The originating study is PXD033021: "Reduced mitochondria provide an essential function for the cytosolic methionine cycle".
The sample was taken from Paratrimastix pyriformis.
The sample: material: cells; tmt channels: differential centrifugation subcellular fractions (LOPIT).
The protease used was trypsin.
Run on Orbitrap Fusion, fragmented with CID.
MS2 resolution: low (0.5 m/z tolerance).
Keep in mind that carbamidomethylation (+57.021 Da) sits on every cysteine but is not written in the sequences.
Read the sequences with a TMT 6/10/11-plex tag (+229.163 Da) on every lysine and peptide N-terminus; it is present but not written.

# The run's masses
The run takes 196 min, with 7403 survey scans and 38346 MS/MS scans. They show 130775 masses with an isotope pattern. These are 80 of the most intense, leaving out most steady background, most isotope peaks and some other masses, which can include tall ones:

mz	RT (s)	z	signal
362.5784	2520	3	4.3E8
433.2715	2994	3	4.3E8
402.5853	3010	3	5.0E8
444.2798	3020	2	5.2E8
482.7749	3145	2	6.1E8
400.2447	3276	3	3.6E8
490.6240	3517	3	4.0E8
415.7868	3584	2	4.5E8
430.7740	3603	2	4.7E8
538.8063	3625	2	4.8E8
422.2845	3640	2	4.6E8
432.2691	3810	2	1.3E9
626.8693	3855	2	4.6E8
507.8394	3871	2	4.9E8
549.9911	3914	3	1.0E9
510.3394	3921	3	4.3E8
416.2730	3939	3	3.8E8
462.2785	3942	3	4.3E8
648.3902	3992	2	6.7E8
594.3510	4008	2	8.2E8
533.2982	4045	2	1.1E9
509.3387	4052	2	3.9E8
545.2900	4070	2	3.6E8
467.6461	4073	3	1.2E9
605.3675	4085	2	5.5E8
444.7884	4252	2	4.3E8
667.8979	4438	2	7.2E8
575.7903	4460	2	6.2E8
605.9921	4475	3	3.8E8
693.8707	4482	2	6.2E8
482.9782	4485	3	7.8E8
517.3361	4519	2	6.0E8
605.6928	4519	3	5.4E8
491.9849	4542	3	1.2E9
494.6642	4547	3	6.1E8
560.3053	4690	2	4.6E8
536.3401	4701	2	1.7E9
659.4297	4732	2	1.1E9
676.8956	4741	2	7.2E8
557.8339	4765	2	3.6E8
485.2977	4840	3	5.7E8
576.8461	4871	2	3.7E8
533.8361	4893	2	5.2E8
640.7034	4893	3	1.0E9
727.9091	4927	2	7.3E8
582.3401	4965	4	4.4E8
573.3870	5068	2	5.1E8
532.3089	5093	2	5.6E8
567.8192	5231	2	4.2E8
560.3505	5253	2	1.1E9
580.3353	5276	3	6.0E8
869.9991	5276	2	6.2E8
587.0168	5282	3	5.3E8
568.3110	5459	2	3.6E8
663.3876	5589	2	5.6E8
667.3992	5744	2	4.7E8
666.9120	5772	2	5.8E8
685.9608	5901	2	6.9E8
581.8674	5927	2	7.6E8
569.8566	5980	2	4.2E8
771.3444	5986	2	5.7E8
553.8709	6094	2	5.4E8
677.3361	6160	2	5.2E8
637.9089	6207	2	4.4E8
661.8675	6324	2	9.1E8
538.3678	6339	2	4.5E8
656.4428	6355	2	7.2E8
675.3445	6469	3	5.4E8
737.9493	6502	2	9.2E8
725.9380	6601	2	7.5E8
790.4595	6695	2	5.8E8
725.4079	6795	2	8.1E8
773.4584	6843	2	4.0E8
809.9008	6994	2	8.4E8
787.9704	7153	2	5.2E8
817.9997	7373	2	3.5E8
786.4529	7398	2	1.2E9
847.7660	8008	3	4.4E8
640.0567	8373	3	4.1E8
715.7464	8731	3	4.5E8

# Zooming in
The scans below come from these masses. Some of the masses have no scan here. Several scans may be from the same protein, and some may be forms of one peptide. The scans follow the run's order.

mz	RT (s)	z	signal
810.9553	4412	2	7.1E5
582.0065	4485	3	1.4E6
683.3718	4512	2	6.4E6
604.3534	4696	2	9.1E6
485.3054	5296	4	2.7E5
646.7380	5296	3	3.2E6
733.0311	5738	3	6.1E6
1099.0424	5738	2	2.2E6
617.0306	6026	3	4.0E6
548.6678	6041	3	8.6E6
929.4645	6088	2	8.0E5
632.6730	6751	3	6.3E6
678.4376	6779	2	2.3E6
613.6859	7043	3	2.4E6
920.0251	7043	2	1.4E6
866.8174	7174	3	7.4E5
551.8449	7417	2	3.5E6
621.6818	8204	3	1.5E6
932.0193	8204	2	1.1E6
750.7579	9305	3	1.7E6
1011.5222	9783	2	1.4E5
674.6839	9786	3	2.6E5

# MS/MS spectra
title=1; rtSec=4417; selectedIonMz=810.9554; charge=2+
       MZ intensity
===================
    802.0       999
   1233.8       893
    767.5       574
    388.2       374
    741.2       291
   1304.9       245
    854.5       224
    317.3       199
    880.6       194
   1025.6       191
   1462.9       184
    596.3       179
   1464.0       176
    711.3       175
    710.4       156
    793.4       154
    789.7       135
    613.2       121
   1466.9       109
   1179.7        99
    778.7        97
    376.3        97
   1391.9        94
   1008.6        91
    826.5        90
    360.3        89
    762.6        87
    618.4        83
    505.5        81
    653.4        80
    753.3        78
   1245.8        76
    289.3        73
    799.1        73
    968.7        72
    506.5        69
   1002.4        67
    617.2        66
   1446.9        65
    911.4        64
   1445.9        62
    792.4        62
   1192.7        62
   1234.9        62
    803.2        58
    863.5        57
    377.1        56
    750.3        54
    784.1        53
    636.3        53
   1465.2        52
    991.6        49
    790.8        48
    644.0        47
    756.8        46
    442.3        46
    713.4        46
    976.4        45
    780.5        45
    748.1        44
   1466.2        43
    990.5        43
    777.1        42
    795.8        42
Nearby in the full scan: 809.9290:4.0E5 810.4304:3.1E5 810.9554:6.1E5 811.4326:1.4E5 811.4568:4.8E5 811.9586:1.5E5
Matched peaks: none made
Candidates, best first: no confident match

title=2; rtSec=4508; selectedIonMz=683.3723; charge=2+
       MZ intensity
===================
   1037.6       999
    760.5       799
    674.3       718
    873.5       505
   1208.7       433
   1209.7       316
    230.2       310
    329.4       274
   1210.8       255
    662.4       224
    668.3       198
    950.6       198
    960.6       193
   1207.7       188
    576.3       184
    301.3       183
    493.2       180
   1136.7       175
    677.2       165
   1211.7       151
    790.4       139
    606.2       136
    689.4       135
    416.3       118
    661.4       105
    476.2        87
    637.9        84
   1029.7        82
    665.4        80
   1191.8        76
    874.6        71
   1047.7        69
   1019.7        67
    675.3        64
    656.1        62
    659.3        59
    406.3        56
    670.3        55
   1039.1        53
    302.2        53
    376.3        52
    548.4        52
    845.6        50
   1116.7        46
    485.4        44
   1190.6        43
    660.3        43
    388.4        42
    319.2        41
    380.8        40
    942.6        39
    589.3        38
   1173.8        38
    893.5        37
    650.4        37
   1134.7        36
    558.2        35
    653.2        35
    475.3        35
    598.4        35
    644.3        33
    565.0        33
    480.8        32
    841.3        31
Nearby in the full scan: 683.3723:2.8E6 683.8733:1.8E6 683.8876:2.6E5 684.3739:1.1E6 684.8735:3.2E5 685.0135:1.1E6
Matched peaks:
1037.6 → y10
760.5 → b5
674.3 → precursor-18(2+)
873.5 → b6
329.4 → b1
950.6 → y9
960.6 → b7
576.3 → b3
301.3 → a1
493.2 → y5
677.2 → y7
790.4 → y8
606.2 → y6
689.4 → b4
416.3 → b2
661.4 → a4
476.2 → y5-17 or y9(2+)
1029.7 → b8-18
1191.8 → b10
874.6 → b6 isotope
1047.7 → b8
659.3 → y7-18
406.3 → y4
548.4 → a3
845.6 → a6
1116.7 → b9-18
388.4 → a2
319.2 → y3
942.6 → b7-18
589.3 → y6-17
1134.7 → b9
558.2 → b3-18
475.3 → y5-18
Candidates, best first: {"VSCLAISSSGR": "very high"}
From: Cilia- and flagella-associated protein 52 (PAPYR_7297, A0ABQ8UDE3)

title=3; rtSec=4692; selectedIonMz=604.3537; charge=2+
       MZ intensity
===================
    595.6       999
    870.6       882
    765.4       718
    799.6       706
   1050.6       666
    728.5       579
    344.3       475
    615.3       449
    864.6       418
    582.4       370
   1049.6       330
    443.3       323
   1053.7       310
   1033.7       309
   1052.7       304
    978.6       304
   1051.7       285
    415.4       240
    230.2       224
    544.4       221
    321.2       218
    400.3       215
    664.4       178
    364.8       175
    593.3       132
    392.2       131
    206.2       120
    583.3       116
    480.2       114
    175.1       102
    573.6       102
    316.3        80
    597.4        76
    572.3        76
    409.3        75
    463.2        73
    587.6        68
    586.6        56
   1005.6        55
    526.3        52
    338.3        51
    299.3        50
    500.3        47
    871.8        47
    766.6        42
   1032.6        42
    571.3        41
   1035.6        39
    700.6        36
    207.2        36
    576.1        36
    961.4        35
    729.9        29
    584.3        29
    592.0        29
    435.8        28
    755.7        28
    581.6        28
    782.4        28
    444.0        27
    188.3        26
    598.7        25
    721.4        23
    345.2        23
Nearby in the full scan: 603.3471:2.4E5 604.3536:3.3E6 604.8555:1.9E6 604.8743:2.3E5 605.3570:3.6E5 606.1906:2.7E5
Matched peaks:
595.6 → precursor-18(2+)
870.6 → b7
765.4 → y7
799.6 → b6
728.5 → b5
344.3 → b1
615.3 → b4
864.6 → y8
443.3 → b2
1033.7 → b8
415.4 → a2
544.4 → b3
321.2 → y2-17
664.4 → y6
593.3 → y5
392.2 → y3-17
480.2 → y4
175.1 → y1
316.3 → a1
597.4 → b4-18
409.3 → y3
463.2 → y4-17
1005.6 → a8
526.3 → b3-18
338.3 → y2
766.6 → y7 isotope
782.4 → b6-17
Candidates, best first: {"NVTALAAYR": "very high"}
From: Cilia- and flagella-associated protein 52 (PAPYR_7297, A0ABQ8UDE3)

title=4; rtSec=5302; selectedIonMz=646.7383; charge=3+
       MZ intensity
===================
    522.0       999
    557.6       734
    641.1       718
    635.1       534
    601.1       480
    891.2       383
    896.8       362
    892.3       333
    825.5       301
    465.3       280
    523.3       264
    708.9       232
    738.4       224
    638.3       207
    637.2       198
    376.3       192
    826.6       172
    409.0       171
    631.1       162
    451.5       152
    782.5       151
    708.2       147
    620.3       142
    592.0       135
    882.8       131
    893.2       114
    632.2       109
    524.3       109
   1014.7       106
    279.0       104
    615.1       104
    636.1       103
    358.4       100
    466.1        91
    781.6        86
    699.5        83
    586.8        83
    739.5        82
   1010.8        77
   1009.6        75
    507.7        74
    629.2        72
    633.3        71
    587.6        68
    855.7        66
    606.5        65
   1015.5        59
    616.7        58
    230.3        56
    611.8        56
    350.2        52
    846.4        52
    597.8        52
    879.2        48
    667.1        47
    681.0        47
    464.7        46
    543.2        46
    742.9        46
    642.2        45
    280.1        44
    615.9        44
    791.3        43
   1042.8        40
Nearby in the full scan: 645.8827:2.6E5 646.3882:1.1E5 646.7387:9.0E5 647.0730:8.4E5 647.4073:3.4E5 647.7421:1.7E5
Matched peaks:
522.0 → b5(2+)
557.6 → b6(2+)
641.1 → precursor-18(3+)
601.1 → b7(2+)
825.5 → y5
465.3 → b4(2+)
523.3 → y2
708.9 → b9(2+)
738.4 → y4
637.2 → y3
376.3 → y1
826.6 → y5 isotope
409.0 → b3(2+)
620.3 → y3-17
592.0 → b7-18(2+)
524.3 → y2 isotope
358.4 → b2(2+)
699.5 → b9-18(2+)
739.5 → y4 isotope
1009.6 → y7
1042.8 → b5
Candidates, best first: {"KQTLLASTNFK": "very high"}
From: Cilia- and flagella-associated protein 52 (PAPYR_7297, A0ABQ8UDE3)

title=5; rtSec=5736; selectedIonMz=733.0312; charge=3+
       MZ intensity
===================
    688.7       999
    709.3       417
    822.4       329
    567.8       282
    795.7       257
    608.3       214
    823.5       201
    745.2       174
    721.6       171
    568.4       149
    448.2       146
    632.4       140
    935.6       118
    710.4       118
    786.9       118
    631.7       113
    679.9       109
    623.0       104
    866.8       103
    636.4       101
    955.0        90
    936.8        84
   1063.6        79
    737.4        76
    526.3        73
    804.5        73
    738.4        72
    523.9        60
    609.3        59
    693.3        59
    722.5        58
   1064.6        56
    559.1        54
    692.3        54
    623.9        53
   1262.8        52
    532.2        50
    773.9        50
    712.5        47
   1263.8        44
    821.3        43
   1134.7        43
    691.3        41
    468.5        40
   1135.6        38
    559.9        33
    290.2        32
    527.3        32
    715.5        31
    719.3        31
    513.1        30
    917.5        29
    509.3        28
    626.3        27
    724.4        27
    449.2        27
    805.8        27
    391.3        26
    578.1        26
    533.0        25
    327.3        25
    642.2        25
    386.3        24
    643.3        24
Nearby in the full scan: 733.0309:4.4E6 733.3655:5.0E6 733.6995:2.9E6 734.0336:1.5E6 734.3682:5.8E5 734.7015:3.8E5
Matched peaks:
688.7 → b11(2+)
709.3 → y6
822.4 → y7
567.8 → y10(2+) or b9(2+)
795.7 → b13(2+)
608.3 → y5
823.5 → y7 isotope
745.2 → b12(2+)
448.2 → y4
935.6 → y8
710.4 → y6 isotope
786.9 → b13-18(2+) or b13-17(2+)
631.7 → b10(2+)
623.0 → b10-18(2+)
636.4 → b4
936.8 → y8 isotope
737.4 → b5
804.5 → y7-18
609.3 → y5 isotope
692.3 → y6-17
691.3 → y6-18
290.2 → y2
917.5 → y8-18
449.2 → y4 isotope
391.3 → y3
386.3 → b2
Candidates, best first: {"GVSYTPDNAQILTCGTDR": "very high"}
From: Cilia- and flagella-associated protein 52 (PAPYR_7297, A0ABQ8UDE3)

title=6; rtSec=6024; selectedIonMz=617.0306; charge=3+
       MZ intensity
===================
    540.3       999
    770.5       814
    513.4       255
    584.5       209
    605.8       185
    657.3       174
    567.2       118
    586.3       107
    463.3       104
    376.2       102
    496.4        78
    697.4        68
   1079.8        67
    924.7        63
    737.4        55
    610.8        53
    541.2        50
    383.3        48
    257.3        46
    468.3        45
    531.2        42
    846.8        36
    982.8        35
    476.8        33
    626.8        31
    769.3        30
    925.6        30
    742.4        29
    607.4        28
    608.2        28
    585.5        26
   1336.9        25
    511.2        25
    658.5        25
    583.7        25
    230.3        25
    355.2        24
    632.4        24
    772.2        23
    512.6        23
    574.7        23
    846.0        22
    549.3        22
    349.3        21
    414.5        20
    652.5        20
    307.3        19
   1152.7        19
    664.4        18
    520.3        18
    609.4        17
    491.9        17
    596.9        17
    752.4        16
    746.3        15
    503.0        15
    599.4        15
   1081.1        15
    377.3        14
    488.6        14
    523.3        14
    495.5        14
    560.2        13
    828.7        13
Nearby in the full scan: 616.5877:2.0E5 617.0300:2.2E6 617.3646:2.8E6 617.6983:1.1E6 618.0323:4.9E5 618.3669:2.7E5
Matched peaks:
540.3 → y8(2+)
770.5 → b6
513.4 → y2
584.5 → y3
657.3 → b5
586.3 → b4
463.3 → b8(2+) or y6(2+)
376.2 → y1
496.4 → y2-17
697.4 → y4
1079.8 → y8
924.7 → b8
737.4 → b13(2+)
257.3 → y2(2+)
982.8 → y7
585.5 → y3 isotope
1336.9 → b12
632.4 → y10(2+)
349.3 → y4(2+)
414.5 → b2
1152.7 → b10
377.3 → y1 isotope
Candidates, best first: {"AIGDAIPGPMLAHK": "very high"}
From: Glycine cleavage system protein L (PAPYR_5544, A0ABQ8UH81)

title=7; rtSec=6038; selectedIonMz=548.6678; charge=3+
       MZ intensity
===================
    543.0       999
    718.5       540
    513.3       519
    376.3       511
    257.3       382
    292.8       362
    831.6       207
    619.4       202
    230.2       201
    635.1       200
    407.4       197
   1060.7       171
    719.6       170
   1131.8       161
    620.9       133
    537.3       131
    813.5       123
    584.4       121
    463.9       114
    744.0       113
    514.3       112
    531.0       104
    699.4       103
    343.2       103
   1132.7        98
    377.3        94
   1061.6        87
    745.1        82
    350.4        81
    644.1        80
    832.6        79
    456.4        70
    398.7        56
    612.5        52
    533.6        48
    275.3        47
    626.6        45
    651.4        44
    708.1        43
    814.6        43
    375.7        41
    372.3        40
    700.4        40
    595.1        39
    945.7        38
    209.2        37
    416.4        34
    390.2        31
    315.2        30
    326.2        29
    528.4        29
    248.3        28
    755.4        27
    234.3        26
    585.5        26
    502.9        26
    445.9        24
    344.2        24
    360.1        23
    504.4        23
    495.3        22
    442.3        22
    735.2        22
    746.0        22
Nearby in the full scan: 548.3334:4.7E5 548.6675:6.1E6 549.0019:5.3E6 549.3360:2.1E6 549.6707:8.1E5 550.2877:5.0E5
Matched peaks:
543.0 → precursor-18(3+)
718.5 → b4
513.3 → y2
376.3 → y1
257.3 → y2(2+)
292.8 → y3(2+)
831.6 → b5
619.4 → b3
635.1 → b9(2+)
407.4 → y5(2+) or b5-18(2+)
1060.7 → b7
719.6 → b4 isotope
1131.8 → b8
813.5 → y5
584.4 → y3
463.9 → y6(2+)
514.3 → y2 isotope
531.0 → b7(2+)
699.4 → y4
343.2 → b1
1132.7 → b8 isotope
377.3 → y1 isotope
1061.6 → b7 isotope
350.4 → y4(2+)
832.6 → b5 isotope
456.4 → b2
651.4 → y9(2+)
814.6 → y5 isotope
595.1 → y8(2+)
945.7 → b6
416.4 → b5(2+)
315.2 → a1
585.5 → y3 isotope
504.4 → y7-18(2+)
495.3 → y2-18
Candidates, best first: {"LLYVINDAHK": "very high"}
From: Cilia- and flagella-associated protein 52 (PAPYR_7297, A0ABQ8UDE3)

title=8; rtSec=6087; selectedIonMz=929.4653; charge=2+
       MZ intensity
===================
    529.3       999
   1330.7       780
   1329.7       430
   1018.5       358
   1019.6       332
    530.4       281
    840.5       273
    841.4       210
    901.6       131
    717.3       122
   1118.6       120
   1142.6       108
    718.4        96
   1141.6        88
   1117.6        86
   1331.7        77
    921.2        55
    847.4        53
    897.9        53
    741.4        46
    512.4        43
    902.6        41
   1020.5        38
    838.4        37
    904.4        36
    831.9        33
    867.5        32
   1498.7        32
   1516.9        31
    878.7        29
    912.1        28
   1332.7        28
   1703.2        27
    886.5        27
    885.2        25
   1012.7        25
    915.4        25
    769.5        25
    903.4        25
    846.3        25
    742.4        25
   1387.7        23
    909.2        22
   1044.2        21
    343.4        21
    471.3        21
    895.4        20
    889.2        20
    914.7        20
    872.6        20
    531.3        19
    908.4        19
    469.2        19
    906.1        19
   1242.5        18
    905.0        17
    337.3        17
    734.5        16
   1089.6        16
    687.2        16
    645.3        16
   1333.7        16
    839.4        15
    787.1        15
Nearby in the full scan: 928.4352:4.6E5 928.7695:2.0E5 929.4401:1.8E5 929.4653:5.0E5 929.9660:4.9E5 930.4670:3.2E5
Matched peaks:
529.3 → y5
1329.7 → b10
1018.5 → b7
530.4 → y5 isotope
840.5 → y8
717.3 → b4
1141.6 → y11
1117.6 → b8
741.4 → y7
512.4 → y5-17
1498.7 → y14-17
886.5 → b6-17
1012.7 → y10
742.4 → y7 isotope
1387.7 → y13
343.4 → b1
471.3 → b2
Candidates, best first: {"LQMDEGDVPDPASVR": "very high"}
From: Cell surface protein (PAPYR_6974, A0ABQ8UHX6)

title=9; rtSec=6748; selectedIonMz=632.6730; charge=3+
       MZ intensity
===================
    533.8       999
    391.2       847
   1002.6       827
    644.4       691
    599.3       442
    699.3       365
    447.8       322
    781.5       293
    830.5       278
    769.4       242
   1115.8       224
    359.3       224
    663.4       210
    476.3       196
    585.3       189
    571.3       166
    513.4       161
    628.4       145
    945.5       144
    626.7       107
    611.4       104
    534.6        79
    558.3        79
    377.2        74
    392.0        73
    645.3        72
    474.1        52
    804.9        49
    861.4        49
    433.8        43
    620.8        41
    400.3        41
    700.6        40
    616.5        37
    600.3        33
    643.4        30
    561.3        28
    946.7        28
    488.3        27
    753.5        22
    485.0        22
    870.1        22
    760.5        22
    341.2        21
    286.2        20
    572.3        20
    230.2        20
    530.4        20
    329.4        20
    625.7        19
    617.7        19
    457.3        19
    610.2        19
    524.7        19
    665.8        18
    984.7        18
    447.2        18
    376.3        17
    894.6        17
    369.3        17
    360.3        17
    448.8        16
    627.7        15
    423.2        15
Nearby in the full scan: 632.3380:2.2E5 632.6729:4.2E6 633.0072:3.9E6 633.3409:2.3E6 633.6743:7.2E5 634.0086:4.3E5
Matched peaks:
533.8 → b8(2+)
391.2 → b5(2+)
1002.6 → y10
644.4 → b4
599.3 → b9(2+)
699.3 → y7
447.8 → b6(2+)
781.5 → b5
830.5 → y8
769.4 → b13(2+)
1115.8 → y11
359.3 → y3
663.4 → b11(2+)
476.3 → b7(2+)
571.3 → y5
513.4 → b3
628.4 → y6
945.5 → y9
611.4 → y6-17
558.3 → y11(2+)
645.3 → b4 isotope
804.9 → b14(2+)
861.4 → b15(2+)
400.3 → b2
616.5 → a4
753.5 → a5
760.5 → b13-18(2+)
286.2 → y5(2+)
572.3 → y5 isotope
360.3 → y3 isotope
Candidates, best first: {"VALMHIGDMAGPDALR": "very high"}
From: Cilia- and flagella-associated protein 52 (PAPYR_7297, A0ABQ8UDE3)

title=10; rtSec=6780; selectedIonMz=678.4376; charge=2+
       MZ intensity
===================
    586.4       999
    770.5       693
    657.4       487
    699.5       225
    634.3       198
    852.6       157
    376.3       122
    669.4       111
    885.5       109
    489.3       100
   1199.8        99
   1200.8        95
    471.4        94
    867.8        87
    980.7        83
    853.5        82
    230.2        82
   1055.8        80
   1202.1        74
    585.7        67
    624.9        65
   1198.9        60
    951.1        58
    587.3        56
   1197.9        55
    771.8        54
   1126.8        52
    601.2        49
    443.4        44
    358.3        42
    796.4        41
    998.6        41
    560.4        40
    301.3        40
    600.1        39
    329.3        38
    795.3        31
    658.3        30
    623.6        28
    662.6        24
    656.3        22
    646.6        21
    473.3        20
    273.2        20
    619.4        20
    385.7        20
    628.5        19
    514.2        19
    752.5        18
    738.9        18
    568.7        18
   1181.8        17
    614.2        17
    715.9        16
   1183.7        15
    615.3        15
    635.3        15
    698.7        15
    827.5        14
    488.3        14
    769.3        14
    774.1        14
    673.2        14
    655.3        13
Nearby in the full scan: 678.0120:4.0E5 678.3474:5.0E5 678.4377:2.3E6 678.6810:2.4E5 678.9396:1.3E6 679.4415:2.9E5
Matched peaks:
586.4 → b4
770.5 → y5
657.4 → y4
699.5 → b5
376.3 → y1
669.4 → precursor-18(2+)
885.5 → y6
489.3 → y2
471.4 → b3
980.7 → b8
1055.8 → y8
587.3 → b4 isotope
443.4 → a3
796.4 → b6
998.6 → y7
560.4 → y3
301.3 → b1
329.3 → y4(2+)
658.3 → y4 isotope
Candidates, best first: {"AGLDLPALK": "very high"}
From: Cell surface protein (PAPYR_6974, A0ABQ8UHX6)

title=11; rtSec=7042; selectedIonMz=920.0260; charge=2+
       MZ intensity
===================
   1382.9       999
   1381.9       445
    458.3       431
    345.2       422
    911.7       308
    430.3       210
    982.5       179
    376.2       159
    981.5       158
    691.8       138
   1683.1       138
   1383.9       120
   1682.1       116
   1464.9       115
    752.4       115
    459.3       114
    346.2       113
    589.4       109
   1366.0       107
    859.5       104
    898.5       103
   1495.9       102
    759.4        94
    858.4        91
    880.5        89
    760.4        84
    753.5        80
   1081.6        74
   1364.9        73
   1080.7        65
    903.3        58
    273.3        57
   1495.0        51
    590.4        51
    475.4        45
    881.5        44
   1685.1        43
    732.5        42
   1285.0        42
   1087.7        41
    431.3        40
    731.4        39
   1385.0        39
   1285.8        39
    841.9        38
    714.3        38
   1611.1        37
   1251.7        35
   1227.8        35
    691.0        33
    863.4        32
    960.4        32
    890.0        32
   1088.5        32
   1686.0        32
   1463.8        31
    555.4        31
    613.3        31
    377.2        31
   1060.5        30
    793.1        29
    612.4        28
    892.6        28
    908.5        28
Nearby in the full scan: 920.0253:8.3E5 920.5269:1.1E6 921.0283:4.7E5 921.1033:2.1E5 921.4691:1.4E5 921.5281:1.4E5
Matched peaks:
1381.9 → y10
458.3 → b2
345.2 → b1
430.3 → a2
376.2 → y1
981.5 → y6
691.8 → y10(2+)
752.4 → y4
459.3 → b2 isotope
589.4 → y3
759.4 → b5
858.4 → b6
880.5 → y5
1080.7 → y7
1495.0 → y11
590.4 → y3 isotope
475.4 → y2
881.5 → y5 isotope
1087.7 → b8
731.4 → a5
863.4 → y5-17
1088.5 → b8 isotope
1463.8 → b11
555.4 → b3
377.2 → y1 isotope
612.4 → b4
Candidates, best first: {"DIPGFVTQYNVK": "very high"}
From: Phosphatidylserine decarboxylase proenzyme 3 (PAPYR_10209, A0ABQ8UDQ2)

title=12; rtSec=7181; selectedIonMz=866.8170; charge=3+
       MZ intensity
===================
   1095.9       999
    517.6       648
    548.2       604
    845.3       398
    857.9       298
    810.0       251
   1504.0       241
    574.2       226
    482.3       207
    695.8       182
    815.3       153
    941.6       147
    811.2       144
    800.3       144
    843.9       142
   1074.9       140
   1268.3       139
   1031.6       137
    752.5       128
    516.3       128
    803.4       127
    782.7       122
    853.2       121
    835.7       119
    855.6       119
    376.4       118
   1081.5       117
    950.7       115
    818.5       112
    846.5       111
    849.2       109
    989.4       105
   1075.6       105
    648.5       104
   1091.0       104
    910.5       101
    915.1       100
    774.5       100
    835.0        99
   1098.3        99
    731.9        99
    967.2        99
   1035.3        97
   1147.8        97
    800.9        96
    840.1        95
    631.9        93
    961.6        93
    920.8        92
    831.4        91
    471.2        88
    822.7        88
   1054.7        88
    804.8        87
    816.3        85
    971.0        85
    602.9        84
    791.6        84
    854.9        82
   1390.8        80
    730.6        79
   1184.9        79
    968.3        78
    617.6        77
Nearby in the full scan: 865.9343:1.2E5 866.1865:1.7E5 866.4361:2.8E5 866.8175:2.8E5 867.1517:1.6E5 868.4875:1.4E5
Matched peaks:
1095.9 → y8
517.6 → b3
1504.0 → b13
941.6 → y6
752.5 → b13(2+)
376.4 → y1
1147.8 → b9
602.9 → b10(2+)
1390.8 → b12
Candidates, best first: {"TSVPSVYAIGDAIPGPM[Oxidation]LAHK": "very high"}
From: Glycine cleavage system protein L (PAPYR_5544, A0ABQ8UH81)

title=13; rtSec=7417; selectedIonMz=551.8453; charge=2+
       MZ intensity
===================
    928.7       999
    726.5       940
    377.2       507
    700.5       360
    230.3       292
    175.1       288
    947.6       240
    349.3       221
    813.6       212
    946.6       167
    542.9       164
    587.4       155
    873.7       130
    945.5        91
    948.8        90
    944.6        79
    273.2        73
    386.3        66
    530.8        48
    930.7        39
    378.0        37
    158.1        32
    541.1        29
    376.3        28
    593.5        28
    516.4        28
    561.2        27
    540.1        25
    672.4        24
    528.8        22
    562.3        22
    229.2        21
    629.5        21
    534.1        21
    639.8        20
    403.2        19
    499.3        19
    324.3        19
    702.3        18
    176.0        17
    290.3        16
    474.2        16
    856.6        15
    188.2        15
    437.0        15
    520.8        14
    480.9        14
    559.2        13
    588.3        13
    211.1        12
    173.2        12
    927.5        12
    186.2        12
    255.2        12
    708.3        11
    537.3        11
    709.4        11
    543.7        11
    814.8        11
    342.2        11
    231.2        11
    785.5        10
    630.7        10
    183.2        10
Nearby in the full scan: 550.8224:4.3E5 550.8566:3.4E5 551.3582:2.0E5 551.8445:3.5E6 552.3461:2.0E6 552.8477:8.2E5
Matched peaks:
928.7 → b6
726.5 → y6
377.2 → b1
700.5 → b4
175.1 → y1
349.3 → a1
813.6 → b5
542.9 → precursor-18(2+)
587.4 → b3
273.2 → y2-17
386.3 → y3-17
158.1 → y1-17
516.4 → y4
672.4 → a4
629.5 → y5
588.3 → b3 isotope
Candidates, best first: {"FPLLLDR": "very high"}
From: HCaRG protein (PAPYR_11844, A0ABQ8U8F7)

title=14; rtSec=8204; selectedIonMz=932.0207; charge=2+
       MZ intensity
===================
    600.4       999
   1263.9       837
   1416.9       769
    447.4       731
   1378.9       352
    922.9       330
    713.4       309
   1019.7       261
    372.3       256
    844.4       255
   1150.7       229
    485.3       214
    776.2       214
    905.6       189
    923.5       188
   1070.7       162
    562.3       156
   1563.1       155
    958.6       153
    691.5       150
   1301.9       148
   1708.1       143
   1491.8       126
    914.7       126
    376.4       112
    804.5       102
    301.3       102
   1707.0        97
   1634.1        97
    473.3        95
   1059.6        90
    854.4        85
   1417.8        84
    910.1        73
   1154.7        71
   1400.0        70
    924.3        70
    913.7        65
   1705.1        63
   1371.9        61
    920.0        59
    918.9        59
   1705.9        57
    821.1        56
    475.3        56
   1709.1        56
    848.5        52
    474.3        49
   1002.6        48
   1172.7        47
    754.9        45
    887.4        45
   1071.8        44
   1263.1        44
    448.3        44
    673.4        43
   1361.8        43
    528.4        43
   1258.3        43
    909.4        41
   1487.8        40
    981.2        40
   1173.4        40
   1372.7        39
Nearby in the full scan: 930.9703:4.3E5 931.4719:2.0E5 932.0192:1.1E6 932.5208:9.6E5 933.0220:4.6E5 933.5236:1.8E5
Matched peaks:
600.4 → b4
1263.9 → y9
1416.9 → b11
447.4 → y2
1378.9 → y10
922.9 → precursor-18(2+)
713.4 → b5
1019.7 → y7
372.3 → b2
844.4 → b6
1150.7 → y8
485.3 → b3
905.6 → y6
562.3 → y3
1563.1 → y12
958.6 → b7
691.5 → y4
1301.9 → b10
1491.8 → y11
376.4 → y1
804.5 → y5
301.3 → b1
1059.6 → b8
1417.8 → b11 isotope
1154.7 → b9-18
1400.0 → b11-17
1002.6 → y7-17
1172.7 → b9
448.3 → y2 isotope
673.4 → y4-18
1361.8 → y10-17
1487.8 → b12
Candidates, best first: {"AAIDLMNTLEDAK": "very high"}
From: HCaRG protein (PAPYR_11844, A0ABQ8U8F7)

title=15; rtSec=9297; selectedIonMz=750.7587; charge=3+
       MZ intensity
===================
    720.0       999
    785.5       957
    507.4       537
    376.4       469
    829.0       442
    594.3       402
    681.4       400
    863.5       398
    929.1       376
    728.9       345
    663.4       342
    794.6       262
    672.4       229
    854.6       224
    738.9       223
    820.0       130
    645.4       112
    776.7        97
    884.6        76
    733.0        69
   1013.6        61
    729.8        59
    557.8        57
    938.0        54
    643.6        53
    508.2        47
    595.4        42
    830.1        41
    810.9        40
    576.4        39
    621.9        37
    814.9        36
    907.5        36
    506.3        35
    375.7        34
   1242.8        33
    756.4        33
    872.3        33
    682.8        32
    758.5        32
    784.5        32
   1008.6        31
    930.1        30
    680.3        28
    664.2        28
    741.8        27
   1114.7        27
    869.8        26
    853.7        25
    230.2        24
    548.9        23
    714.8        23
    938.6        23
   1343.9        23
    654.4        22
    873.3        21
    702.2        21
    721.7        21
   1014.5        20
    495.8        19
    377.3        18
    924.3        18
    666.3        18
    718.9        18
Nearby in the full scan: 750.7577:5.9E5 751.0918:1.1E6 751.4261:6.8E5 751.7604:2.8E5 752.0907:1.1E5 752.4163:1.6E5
Matched peaks:
785.5 → b12(2+)
507.4 → y2
376.4 → y1
829.0 → b13(2+)
594.3 → y3
681.4 → y4
863.5 → b14-18(2+)
929.1 → b15-18(2+)
728.9 → b11(2+)
663.4 → b10-18(2+)
794.6 → y5
672.4 → b10(2+)
738.9 → y12-18(2+)
820.0 → b13-18(2+)
776.7 → b12-18(2+)
884.6 → b6
1013.6 → b7
557.8 → b8(2+)
938.0 → b15(2+)
508.2 → y2 isotope
595.4 → y3 isotope
576.4 → y3-18
621.9 → b9(2+)
907.5 → y6
1242.8 → b9
756.4 → b4
1008.6 → y7
1114.7 → b8
548.9 → b8-18(2+)
1343.9 → b10
1014.5 → b7 isotope
377.3 → y1 isotope
Candidates, best first: {"VWQLGAETQTLLSSMK": "very high"}
From: Cilia- and flagella-associated protein 52 (PAPYR_7297, A0ABQ8UDE3)

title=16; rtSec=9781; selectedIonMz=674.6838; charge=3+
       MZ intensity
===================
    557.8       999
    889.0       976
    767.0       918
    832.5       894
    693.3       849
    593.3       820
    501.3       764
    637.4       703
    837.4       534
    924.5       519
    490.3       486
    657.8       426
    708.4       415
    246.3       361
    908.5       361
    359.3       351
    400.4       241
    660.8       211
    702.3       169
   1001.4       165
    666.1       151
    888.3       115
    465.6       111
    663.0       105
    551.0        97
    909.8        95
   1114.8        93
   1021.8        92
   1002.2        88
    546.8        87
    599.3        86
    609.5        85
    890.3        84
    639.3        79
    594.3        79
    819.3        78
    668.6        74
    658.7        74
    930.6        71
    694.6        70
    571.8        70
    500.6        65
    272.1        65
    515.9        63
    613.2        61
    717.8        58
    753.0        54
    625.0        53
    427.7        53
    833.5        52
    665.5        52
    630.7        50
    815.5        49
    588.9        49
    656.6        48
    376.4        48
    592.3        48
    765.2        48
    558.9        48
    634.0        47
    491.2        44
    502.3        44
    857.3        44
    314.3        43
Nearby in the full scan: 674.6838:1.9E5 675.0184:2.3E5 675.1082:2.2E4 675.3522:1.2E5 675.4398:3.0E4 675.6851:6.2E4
Matched peaks:
557.8 → b10(2+)
889.0 → b16(2+)
767.0 → b14(2+)
832.5 → b15(2+)
693.3 → b13(2+)
593.3 → b11(2+)
501.3 → b9(2+)
637.4 → y5
837.4 → y7
924.5 → b17(2+)
490.3 → y4
657.8 → b12(2+)
708.4 → y6
246.3 → y2
908.5 → y8
359.3 → y3
400.4 → b7(2+)
660.8 → y12(2+)
702.3 → b6
1001.4 → b9
546.8 → y10(2+)
930.6 → b8
491.2 → y4 isotope
Candidates, best first: {"AAAGSDPMALAEAFMLAR": "very high"}
From: Phosphatidylserine decarboxylase proenzyme 3 (PAPYR_10209, A0ABQ8UDQ2)

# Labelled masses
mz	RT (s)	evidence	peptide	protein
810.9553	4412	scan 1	unknown	-
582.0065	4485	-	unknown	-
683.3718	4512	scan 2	VSCLAISSSGR	Cilia- and flagella-associated protein 52 (A0ABQ8UDE3)
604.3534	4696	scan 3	NVTALAAYR	Cilia- and flagella-associated protein 52 (A0ABQ8UDE3)
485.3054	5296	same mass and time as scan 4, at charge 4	KQTLLASTNFK	Cilia- and flagella-associated protein 52 (A0ABQ8UDE3)
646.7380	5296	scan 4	KQTLLASTNFK	Cilia- and flagella-associated protein 52 (A0ABQ8UDE3)
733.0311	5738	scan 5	GVSYTPDNAQILTCGTDR	Cilia- and flagella-associated protein 52 (A0ABQ8UDE3)
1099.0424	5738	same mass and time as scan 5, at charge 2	GVSYTPDNAQILTCGTDR	Cilia- and flagella-associated protein 52 (A0ABQ8UDE3)
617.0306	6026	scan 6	AIGDAIPGPMLAHK	Glycine cleavage system protein L (A0ABQ8UH81)
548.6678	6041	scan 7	LLYVINDAHK	Cilia- and flagella-associated protein 52 (A0ABQ8UDE3)
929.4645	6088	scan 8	LQMDEGDVPDPASVR	Cell surface protein (A0ABQ8UHX6)
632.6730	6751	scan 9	VALMHIGDMAGPDALR	Cilia- and flagella-associated protein 52 (A0ABQ8UDE3)
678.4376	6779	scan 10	AGLDLPALK	Cell surface protein (A0ABQ8UHX6)
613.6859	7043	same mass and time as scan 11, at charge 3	DIPGFVTQYNVK	Phosphatidylserine decarboxylase proenzyme 3 (A0ABQ8UDQ2)
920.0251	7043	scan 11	DIPGFVTQYNVK	Phosphatidylserine decarboxylase proenzyme 3 (A0ABQ8UDQ2)
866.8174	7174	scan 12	TSVPSVYAIGDAIPGPM[Oxidation]LAHK	Glycine cleavage system protein L (A0ABQ8UH81)
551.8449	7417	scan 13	FPLLLDR	HCaRG protein (A0ABQ8U8F7)
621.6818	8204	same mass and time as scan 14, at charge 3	AAIDLMNTLEDAK	HCaRG protein (A0ABQ8U8F7)
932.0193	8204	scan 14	AAIDLMNTLEDAK	HCaRG protein (A0ABQ8U8F7)
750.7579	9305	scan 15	VWQLGAETQTLLSSMK	Cilia- and flagella-associated protein 52 (A0ABQ8UDE3)
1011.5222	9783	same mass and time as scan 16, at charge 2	AAAGSDPMALAEAFMLAR	Phosphatidylserine decarboxylase proenzyme 3 (A0ABQ8UDQ2)
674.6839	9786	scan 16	AAAGSDPMALAEAFMLAR	Phosphatidylserine decarboxylase proenzyme 3 (A0ABQ8UDQ2)

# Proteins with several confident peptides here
- Scans 2, 3, 4, 5, 7, 9 and 15: 7 peptides of Cilia- and flagella-associated protein 52 (PAPYR_7297, A0ABQ8UDE3). These scans cover residues 65-75, 271-286, 497-515, 533-548 and 586-614 of its 788 residues.
- Scans 6 and 12: 2 peptides of Glycine cleavage system protein L (PAPYR_5544, A0ABQ8UH81). These scans cover residues 328-348 of its 493 residues.
- Scans 8 and 10: 2 peptides of Cell surface protein (PAPYR_6974, A0ABQ8UHX6). These scans cover residues 49-63 and 653-661 of its 857 residues.
- Scans 11 and 16: 2 peptides of Phosphatidylserine decarboxylase proenzyme 3 (PAPYR_10209, A0ABQ8UDQ2). These scans cover residues 5-22 and 120-131 of its 193 residues.
- Scans 13 and 14: 2 peptides of HCaRG protein (PAPYR_11844, A0ABQ8U8F7). These scans cover residues 15-34 of its 244 residues.